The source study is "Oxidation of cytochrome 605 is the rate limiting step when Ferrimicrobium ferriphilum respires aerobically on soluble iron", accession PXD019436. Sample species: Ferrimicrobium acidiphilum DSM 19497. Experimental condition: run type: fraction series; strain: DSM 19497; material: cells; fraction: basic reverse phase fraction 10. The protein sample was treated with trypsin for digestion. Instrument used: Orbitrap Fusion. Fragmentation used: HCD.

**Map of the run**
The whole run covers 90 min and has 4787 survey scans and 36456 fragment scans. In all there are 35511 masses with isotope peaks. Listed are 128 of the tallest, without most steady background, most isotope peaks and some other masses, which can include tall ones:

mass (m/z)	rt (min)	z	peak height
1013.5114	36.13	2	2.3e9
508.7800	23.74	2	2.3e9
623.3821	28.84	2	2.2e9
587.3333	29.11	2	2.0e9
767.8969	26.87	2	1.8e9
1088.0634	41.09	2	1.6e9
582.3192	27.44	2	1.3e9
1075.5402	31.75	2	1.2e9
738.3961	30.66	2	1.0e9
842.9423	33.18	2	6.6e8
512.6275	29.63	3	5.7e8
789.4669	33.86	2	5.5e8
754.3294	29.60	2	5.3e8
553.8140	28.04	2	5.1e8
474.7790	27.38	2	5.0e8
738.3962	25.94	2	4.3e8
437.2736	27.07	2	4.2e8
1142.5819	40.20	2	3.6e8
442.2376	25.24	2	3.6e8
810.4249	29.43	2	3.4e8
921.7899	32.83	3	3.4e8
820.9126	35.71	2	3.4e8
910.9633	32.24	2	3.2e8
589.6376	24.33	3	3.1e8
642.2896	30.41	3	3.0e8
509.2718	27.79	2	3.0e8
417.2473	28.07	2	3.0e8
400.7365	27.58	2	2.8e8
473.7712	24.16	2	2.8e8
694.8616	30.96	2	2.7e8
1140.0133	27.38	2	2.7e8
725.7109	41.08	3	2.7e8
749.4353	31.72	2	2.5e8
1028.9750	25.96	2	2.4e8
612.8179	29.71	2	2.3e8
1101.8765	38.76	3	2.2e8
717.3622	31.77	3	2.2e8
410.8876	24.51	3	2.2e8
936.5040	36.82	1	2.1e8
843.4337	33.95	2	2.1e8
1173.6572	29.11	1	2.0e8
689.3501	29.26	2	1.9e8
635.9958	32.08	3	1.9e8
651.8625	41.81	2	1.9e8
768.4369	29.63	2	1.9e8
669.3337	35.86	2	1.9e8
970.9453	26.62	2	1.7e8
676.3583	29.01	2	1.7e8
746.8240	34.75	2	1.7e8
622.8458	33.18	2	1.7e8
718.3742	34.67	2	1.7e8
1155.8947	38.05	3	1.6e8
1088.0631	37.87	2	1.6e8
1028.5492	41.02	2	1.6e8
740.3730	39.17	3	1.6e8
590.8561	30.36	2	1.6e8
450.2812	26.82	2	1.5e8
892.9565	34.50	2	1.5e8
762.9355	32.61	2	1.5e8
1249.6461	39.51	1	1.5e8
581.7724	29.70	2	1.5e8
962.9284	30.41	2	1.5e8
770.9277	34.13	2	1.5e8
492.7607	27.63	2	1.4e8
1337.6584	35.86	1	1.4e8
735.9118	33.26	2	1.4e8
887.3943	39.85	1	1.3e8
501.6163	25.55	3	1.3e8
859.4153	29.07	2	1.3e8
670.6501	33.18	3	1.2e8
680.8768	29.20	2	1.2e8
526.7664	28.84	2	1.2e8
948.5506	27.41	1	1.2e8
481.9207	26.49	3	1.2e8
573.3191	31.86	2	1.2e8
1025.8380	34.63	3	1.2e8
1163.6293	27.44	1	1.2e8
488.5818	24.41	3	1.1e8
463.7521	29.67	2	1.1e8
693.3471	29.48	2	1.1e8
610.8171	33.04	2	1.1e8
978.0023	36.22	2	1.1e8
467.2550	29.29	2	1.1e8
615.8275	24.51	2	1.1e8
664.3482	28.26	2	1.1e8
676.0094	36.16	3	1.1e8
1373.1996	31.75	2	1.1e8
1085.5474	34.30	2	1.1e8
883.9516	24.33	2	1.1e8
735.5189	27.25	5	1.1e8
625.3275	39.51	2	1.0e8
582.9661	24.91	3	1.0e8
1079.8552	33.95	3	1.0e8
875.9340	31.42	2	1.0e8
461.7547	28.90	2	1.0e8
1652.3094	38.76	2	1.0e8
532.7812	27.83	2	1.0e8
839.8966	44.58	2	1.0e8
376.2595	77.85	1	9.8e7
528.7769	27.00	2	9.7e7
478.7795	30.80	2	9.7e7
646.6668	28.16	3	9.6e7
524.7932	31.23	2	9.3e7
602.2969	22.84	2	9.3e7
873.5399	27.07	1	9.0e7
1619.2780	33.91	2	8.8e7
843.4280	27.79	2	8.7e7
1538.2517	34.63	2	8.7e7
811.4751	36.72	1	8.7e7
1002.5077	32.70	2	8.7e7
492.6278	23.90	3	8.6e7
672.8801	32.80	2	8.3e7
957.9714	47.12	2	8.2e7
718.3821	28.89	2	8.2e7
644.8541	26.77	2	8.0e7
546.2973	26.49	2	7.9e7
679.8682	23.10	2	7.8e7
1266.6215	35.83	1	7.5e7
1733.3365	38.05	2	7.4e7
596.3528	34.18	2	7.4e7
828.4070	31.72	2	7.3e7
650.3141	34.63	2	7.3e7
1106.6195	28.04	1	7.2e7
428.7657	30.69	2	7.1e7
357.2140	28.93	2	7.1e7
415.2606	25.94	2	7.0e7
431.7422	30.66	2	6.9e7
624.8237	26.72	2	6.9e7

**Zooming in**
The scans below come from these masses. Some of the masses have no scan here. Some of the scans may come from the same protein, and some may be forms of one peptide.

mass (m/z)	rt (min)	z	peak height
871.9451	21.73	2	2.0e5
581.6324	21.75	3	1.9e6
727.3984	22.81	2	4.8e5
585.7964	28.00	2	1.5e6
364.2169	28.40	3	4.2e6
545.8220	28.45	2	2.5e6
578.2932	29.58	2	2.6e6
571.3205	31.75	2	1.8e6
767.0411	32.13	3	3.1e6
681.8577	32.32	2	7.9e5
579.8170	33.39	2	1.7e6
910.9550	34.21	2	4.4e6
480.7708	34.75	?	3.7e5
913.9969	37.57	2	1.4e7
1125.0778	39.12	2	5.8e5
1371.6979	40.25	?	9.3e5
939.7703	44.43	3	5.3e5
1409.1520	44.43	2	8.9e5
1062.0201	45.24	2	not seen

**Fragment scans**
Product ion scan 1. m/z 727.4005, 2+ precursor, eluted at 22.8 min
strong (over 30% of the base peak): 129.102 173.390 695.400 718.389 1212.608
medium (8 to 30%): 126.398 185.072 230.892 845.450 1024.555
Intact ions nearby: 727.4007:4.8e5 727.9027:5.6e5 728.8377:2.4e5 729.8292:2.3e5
Ranked matches: {"KLTSSM[Oxidation]ATSLTGLK": "possible, 60%"}
Explained peaks: 129.10 [y1-18], 695.40 [prec-64^2+], 718.39 [prec-18^2+], 1024.56 [y10], 1212.61 [y12]

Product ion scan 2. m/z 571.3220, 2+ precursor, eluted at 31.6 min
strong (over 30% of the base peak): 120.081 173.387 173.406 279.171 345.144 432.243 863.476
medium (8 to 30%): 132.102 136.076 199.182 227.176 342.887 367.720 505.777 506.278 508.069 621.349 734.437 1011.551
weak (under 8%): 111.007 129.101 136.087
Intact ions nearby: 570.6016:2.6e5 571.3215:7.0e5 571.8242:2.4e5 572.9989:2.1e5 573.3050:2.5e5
Ranked matches: {"KAQHGVLEFL": "likely, 80%"}
Explained peaks: 120.08 [imm(F)], 132.10 [y1], 279.17 [y2], 367.72 [b7^2+], 432.24 [b8^2+], 505.78 [b9^2+], 621.35 [b6], 734.44 [b7], 863.48 [b8]

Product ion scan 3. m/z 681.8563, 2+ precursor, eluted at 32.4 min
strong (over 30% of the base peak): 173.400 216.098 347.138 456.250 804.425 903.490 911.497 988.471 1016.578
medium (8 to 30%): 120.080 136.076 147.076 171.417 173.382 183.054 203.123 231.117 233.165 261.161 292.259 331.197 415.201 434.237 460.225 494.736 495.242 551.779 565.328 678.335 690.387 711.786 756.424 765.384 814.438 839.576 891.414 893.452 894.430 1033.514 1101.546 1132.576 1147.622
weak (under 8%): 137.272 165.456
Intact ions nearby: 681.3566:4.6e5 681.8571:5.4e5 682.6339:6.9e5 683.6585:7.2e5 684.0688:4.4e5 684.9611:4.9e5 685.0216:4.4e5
Ranked matches: {"TNMLVNTLEATR": "probable, 90%"}
Explained peaks: 216.10 [b2], 347.14 [b3], 460.23 [b4], 690.39 [y6], 804.43 [y7], 903.49 [y8], 1016.58 [y9], 1147.62 [y10]

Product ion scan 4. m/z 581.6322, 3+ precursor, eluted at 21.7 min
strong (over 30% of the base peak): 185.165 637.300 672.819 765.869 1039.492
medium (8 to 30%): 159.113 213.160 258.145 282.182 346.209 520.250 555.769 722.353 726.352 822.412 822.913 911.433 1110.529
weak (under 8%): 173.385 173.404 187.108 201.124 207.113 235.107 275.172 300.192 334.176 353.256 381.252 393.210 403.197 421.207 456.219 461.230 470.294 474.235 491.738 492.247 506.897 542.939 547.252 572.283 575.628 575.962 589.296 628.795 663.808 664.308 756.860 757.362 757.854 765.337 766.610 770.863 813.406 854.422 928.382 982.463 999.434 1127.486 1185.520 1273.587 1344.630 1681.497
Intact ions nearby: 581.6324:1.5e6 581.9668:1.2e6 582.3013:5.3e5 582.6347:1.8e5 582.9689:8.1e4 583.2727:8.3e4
Ranked matches: {"VLSVAYAGAGQHQDAGAK": "confident, 99%"}
Explained peaks: 159.11 [int. SV-28], 185.17 [a2], 187.11 [int. SV], 201.12 [y2-17], 207.11 [int. AY-28], 213.16 [b2], 235.11 [int. AY], 258.15 [y3-17], 275.17 [y3], 282.18 [b3-18], 300.19 [b3], 334.18 [int. VAY], 346.21 [y4], 381.25 [b4-18], 421.21 [int. SVAY], 456.22 [y9^2+], 470.29 [b5], 491.74 [y10^2+], 520.25 [y11^2+], 547.25 [y12-17^2+], 555.77 [y12^2+], 575.63 [prec-18^3+], 575.96 [prec-17^3+], 589.30 [y6], 637.30 [y13^2+], 663.81 [y14-18^2+], 664.31 [y14-17^2+], 672.82 [y14^2+], 722.35 [y15^2+], 726.35 [y7], 756.86 [y16-18^2+], 757.36 [y16-17^2+], 765.87 [y16^2+], 813.41 [y17-18^2+], 822.41 [y17^2+], 822.91 [y17^2+ 13C], 911.43 [y9], 982.46 [y10], 1039.49 [y11], 1110.53 [y12], 1273.59 [y13], 1344.63 [y14]

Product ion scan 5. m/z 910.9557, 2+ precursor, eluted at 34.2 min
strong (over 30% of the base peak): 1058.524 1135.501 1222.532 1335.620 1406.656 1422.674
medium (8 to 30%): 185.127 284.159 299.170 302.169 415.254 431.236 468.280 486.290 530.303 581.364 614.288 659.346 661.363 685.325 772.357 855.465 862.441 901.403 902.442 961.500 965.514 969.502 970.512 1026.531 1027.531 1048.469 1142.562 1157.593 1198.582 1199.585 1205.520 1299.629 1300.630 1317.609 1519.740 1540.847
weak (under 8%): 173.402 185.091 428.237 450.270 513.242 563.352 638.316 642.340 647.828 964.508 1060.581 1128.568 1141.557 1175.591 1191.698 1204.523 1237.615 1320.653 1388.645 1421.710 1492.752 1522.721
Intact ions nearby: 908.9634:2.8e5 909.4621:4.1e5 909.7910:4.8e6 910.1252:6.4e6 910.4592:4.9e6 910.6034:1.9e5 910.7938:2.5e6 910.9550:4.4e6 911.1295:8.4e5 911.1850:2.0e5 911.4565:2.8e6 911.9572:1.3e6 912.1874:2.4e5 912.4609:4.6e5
Ranked matches: {"TTVIALSSFESATTNHAA": "confident, 99%"}
Explained peaks: 185.09 [b2-18], 185.13 [int. IA], 284.16 [b3-18], 302.17 [b3], 415.25 [b4], 468.28 [b5-18], 486.29 [b5], 513.24 [y5], 581.36 [b6-18], 614.29 [y6], 685.33 [y7], 772.36 [y8], 901.40 [y9], 902.44 [prec-17^2+], 1048.47 [y10], 1135.50 [y11], 1204.52 [y12-18], 1205.52 [y12-18 13C], 1222.53 [y12], 1317.61 [y13-18], 1335.62 [y13], 1388.65 [y14-18], 1406.66 [y14], 1519.74 [y15]

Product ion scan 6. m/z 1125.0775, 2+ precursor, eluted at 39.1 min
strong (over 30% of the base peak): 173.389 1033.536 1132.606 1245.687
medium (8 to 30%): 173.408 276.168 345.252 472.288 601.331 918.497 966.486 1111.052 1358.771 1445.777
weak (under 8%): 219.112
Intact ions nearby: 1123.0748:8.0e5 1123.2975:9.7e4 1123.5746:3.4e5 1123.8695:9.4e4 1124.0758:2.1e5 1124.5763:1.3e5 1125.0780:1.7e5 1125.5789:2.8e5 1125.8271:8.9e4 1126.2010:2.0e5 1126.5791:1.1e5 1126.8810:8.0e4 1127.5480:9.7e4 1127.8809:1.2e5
Ranked matches: {"GLSEAQAM[Oxidation]SLIVN[Deamidated]GFIEPVTR": "probable, 90%"}
Explained peaks: 276.17 [y2], 472.29 [y4], 601.33 [y5], 918.50 [y8], 1033.54 [y9], 1132.61 [y10], 1245.69 [y11], 1358.77 [y12]

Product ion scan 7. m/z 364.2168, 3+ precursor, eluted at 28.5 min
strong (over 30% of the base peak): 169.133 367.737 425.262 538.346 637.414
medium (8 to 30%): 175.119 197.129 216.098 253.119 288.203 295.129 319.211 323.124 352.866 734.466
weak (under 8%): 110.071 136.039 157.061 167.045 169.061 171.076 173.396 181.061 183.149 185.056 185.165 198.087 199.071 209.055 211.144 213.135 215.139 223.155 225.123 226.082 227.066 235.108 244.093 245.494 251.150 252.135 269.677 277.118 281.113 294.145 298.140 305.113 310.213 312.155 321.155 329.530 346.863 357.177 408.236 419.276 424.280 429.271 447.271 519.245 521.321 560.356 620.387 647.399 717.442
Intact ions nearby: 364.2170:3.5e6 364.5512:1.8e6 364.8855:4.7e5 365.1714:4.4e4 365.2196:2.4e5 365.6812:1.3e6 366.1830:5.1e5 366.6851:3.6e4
Ranked matches: {"NELPVLHLR": "confident, 99%"}
Explained peaks: 110.07 [imm(H)], 169.13 [int. PV-28], 175.12 [y1], 183.15 [int. LP-28], 197.13 [int. PV], 211.14 [int. LP], 213.14 [y3^2+], 216.10 [a2], 223.16 [int. LH-28], 226.08 [b2-18], 227.07 [b2-17], 244.09 [b2], 245.49 [y6^3+], 251.15 [int. LH], 269.68 [y4^2+], 288.20 [y2], 310.21 [int. LPV], 319.21 [y5^2+], 357.18 [b3], 367.74 [y6^2+], 408.24 [y3-17], 424.28 [y7^2+], 425.26 [y3], 447.27 [int. PVLH], 521.32 [y4-17], 538.35 [y4], 560.36 [int. PVLHL], 620.39 [y5-17], 637.41 [y5], 717.44 [y6-17], 734.47 [y6]

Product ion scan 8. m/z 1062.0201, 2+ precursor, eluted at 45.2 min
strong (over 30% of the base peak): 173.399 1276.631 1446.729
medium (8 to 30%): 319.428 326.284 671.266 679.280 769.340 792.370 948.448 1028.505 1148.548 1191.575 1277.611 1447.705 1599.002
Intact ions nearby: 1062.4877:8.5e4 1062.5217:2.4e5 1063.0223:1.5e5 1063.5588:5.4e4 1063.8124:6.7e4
Ranked matches: {"GYVDLEGLQSLGVLEEDMR": "probable, 90%"}
Explained peaks: 679.28 [y5], 792.37 [y6], 948.45 [y8], 1148.55 [y10], 1276.63 [y11], 1446.73 [y13]

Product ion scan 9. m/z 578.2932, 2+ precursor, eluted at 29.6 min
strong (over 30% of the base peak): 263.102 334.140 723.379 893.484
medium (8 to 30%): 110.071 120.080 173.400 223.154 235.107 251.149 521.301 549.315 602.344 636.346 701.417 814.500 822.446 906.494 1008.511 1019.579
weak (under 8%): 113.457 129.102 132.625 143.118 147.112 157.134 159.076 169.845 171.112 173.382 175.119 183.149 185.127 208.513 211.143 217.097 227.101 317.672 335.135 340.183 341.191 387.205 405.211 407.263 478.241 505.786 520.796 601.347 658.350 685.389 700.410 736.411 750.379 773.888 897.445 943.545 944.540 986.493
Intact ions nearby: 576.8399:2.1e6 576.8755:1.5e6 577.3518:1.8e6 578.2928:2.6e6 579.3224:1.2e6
Ranked matches: {"FDAVSSGFAVR": "confident, 99%"}
Explained peaks: 120.08 [imm(F)], 143.12 [int. AV-28], 171.11 [int. AV], 175.12 [y1], 235.11 [a2], 263.10 [b2], 334.14 [b3], 549.32 [y5], 636.35 [y6], 723.38 [y7], 822.45 [y8], 893.48 [y9], 1008.51 [y10]

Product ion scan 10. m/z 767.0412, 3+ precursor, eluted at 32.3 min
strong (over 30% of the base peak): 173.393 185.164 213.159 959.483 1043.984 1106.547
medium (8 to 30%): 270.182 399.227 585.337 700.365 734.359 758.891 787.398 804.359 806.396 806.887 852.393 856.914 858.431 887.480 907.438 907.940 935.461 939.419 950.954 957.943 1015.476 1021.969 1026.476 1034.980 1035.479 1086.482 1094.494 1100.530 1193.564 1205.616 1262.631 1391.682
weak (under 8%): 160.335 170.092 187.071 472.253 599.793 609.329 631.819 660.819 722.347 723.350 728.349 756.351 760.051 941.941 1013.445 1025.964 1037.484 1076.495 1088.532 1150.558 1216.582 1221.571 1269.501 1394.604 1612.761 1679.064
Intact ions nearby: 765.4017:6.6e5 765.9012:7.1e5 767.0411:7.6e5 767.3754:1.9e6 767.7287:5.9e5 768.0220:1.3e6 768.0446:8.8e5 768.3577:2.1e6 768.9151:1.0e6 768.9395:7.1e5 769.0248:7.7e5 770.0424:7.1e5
Ranked matches: {"VLGQ[Deamidated]STTGYQ[Deamidated]GVFTASDLSTHK": "confident, 99%"}
Explained peaks: 185.16 [a2], 187.07 [int. GQ[Deamidated]], 213.16 [b2], 270.18 [b3], 399.23 [b4], 472.25 [y4], 585.34 [y5], 631.82 [y12^2+], 700.37 [y6], 728.35 [b8-17], 787.40 [y7], 806.40 [y15^2+], 856.91 [y16^2+], 858.43 [y8], 907.44 [y17^2+], 907.94 [y17^2+ 13C], 941.94 [y18-18^2+], 950.95 [y18^2+], 959.48 [y9], 1015.48 [y19^2+], 1034.98 [y20-18^2+], 1035.48 [y20-17^2+], 1037.48 [b10], 1043.98 [y20^2+], 1076.50 [b11-18], 1088.53 [y10-18], 1094.49 [b11], 1100.53 [y21^2+], 1106.55 [y10], 1193.56 [b12], 1205.62 [y11], 1262.63 [y12], 1391.68 [y13]

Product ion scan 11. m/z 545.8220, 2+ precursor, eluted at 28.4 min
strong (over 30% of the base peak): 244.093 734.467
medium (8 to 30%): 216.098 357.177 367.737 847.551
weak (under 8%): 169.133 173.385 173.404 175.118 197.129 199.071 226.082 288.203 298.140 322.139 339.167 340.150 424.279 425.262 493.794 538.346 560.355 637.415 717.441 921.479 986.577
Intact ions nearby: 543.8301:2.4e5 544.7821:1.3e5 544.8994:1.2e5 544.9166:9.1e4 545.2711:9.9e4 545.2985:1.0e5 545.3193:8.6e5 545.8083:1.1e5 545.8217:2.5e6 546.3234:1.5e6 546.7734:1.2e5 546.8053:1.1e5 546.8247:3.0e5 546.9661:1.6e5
The same neutral mass as scan 7, in a different charge state and at about the same time. The peaks in common include that scan's y1, y2, y3, y4, y5, y6, y6^2+ and y7^2+.
Ranked matches: {"NELPVLHLR": "confident, 99%"}
Explained peaks: 169.13 [int. PV-28], 175.12 [y1], 197.13 [int. PV], 216.10 [a2], 226.08 [b2-18], 244.09 [b2], 288.20 [y2], 339.17 [b3-18], 340.15 [b3-17], 357.18 [b3], 367.74 [y6^2+], 424.28 [y7^2+], 425.26 [y3], 538.35 [y4], 560.36 [int. PVLHL], 637.42 [y5], 717.44 [y6-17], 734.47 [y6], 847.55 [y7]

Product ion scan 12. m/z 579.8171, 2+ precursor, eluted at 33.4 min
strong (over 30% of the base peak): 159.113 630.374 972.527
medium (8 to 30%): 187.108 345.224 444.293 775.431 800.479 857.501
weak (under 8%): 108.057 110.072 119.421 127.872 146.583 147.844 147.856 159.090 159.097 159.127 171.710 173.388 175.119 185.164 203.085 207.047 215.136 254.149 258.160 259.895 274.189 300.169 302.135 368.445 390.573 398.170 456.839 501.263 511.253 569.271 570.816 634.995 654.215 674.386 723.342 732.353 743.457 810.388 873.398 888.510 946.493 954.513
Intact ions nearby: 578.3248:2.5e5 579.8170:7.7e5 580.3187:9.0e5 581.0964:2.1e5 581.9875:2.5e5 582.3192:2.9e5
Ranked matches: {"SVDGGLWVAVR": "confident, 99%"}
Explained peaks: 159.09 [imm(W)], 159.11 [a2], 175.12 [y1], 187.11 [b2], 274.19 [y2], 300.17 [int. LW], 302.14 [b3], 345.22 [y3], 398.17 [b5-18], 444.29 [y4], 511.25 [b6-18], 570.82 [prec-18^2+], 630.37 [y5], 743.46 [y6], 800.48 [y7], 857.50 [y8], 954.51 [y9-18], 972.53 [y9]

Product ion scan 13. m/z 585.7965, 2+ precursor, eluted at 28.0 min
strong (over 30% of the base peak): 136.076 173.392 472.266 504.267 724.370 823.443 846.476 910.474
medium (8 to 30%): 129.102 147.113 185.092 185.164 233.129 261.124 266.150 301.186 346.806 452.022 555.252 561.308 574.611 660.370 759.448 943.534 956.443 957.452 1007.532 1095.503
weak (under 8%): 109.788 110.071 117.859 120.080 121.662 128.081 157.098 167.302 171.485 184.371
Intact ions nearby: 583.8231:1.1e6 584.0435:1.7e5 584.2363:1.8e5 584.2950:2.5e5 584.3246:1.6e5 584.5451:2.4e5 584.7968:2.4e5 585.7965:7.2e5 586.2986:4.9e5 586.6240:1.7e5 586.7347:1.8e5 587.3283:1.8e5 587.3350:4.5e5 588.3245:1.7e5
Ranked matches: {"YPSVYLM[Oxidation]GPK": "confident, 99%"}
Explained peaks: 129.10 [y1-18], 136.08 [imm(Y)], 147.11 [y1], 157.10 [int. PS-28], 185.09 [int. PS], 233.13 [a2], 261.12 [b2], 301.19 [y3], 472.27 [y9-64^2+], 504.27 [y9^2+], 561.31 [y5], 660.37 [y6-64], 724.37 [y6], 823.44 [y7], 846.48 [y8-64], 910.47 [y8], 943.53 [y9-64], 1007.53 [y9]

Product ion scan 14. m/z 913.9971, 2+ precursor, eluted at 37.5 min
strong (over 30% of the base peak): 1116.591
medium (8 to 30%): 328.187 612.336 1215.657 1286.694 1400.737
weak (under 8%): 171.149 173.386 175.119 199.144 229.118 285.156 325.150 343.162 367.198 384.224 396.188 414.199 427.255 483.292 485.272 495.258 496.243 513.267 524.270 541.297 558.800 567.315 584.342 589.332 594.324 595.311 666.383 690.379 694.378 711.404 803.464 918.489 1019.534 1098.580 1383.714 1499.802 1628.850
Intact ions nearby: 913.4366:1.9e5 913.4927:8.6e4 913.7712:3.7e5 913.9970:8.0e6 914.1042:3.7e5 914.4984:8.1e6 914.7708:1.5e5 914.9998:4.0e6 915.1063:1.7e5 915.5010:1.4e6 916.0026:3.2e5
Ranked matches: {"VVEVNAVPTDLTSIVDR": "confident, 99%"}
Explained peaks: 171.15 [a2], 175.12 [y1], 199.14 [b2], 229.12 [int. VE], 285.16 [int. VNA], 325.15 [int. EVN-18], 328.19 [b3], 343.16 [int. EVN], 384.22 [int. VNAV], 414.20 [int. EVNA], 427.26 [b4], 485.27 [y4-17], 524.27 [b5-17], 541.30 [b5], 558.80 [y10^2+], 584.34 [a6], 589.33 [y5], 594.32 [b6-18], 595.31 [b6-17], 612.34 [b6], 690.38 [y6], 694.38 [b7-17], 711.40 [b7], 803.46 [y7], 918.49 [y8], 1019.53 [y9], 1098.58 [y10-18], 1116.59 [y10], 1215.66 [y11], 1286.69 [y12], 1383.71 [y13-17], 1400.74 [y13], 1499.80 [y14], 1628.85 [y15]

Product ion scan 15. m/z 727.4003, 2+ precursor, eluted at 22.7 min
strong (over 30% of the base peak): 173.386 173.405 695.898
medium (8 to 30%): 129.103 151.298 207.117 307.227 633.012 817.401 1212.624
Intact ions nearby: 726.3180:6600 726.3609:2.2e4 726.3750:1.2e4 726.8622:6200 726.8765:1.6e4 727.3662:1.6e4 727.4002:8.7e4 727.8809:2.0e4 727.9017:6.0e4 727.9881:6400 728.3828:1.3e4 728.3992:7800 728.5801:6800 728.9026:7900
Ranked matches: {"KLTSSM[Oxidation]ATSLTGLK": "possible, 60%"}
Explained peaks: 129.10 [y1-18], 1212.62 [y12]

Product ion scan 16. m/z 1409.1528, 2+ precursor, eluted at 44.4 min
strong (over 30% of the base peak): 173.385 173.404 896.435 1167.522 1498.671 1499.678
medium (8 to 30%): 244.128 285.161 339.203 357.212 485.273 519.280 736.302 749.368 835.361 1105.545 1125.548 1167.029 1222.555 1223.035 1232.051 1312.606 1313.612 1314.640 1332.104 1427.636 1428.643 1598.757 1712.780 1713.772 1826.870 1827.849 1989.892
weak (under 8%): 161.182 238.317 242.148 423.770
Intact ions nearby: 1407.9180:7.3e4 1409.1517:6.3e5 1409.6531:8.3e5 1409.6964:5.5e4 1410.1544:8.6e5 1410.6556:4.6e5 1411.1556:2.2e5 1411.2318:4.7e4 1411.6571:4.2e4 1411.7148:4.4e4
Ranked matches: {"GVSLQPSC[Carbamidomethyl]YLDVADGMEVFTESDAVK": "probable, 90%"}
Explained peaks: 244.13 [b3], 339.20 [b4-18], 357.21 [b4], 485.27 [b5], 519.28 [y5], 736.30 [int. PSC[Carbamidomethyl]YLD], 749.37 [y7], 896.44 [y8], 1105.55 [b10], 1167.03 [y21^2+], 1222.56 [y22-17^2+], 1312.61 [y12], 1313.61 [y12 13C], 1427.64 [y13], 1428.64 [y13 13C], 1498.67 [y14], 1499.68 [y14 13C], 1712.78 [y16], 1713.77 [y16 13C]

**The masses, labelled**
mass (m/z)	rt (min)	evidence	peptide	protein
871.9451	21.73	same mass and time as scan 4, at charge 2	VLSVAYAGAGQHQDAGAK	sufB
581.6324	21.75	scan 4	VLSVAYAGAGQHQDAGAK	sufB
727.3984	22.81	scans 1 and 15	KLTSSM[Oxidation]ATSLTGLK (uncertain)	Lipoprotein (A0A0D8FV87), if the peptide is right
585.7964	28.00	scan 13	YPSVYLM[Oxidation]GPK	sufB
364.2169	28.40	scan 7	NELPVLHLR	nqo3
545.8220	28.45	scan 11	NELPVLHLR	nqo3
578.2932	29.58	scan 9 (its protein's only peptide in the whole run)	FDAVSSGFAVR	ubiE3 (rests on one peptide)
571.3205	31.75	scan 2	KAQHGVLEFL (uncertain)	nqo3, if the peptide is right
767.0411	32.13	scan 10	VLGQ[Deamidated]STTGYQ[Deamidated]GVFTASDLSTHK	Lipoprotein (A0A0D8FV87)
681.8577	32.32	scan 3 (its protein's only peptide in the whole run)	TNMLVNTLEATR	nreB (rests on one peptide)
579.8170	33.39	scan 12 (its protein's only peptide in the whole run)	SVDGGLWVAVR	Bacterial membrane protein YfhO (A0A0D8FVE5) (rests on one peptide)
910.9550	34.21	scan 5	TTVIALSSFESATTNHAA	nqo3
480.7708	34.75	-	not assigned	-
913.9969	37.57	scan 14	VVEVNAVPTDLTSIVDR	nqo3
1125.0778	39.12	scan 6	GLSEAQAM[Oxidation]SLIVN[Deamidated]GFIEPVTR	sufB
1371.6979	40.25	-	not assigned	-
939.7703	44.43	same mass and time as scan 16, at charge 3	GVSLQPSC[Carbamidomethyl]YLDVADGMEVFTESDAVK	nqo3
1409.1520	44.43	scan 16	GVSLQPSC[Carbamidomethyl]YLDVADGMEVFTESDAVK	nqo3
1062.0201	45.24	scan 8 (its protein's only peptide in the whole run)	GYVDLEGLQSLGVLEEDMR	Nuclease SbcCD subunit D (A0A0D8FTP4) (rests on one peptide)

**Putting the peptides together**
- Scans 4, 6 and 13: 3 peptides of FeS cluster assembly protein SufB (sufB, A0A0D8FY05). These scans cover residues 300-309, 314-331 and 423-443 of its 466 residues.
- Scans 5, 7, 11, 14 and 16: 4 peptides of NADH-quinone oxidoreductase (nqo3, A0A0D8FYQ4). These scans cover residues 61-86, 387-395, 406-422 and 555-572 of its 838 residues. Scan 2 may belong here too.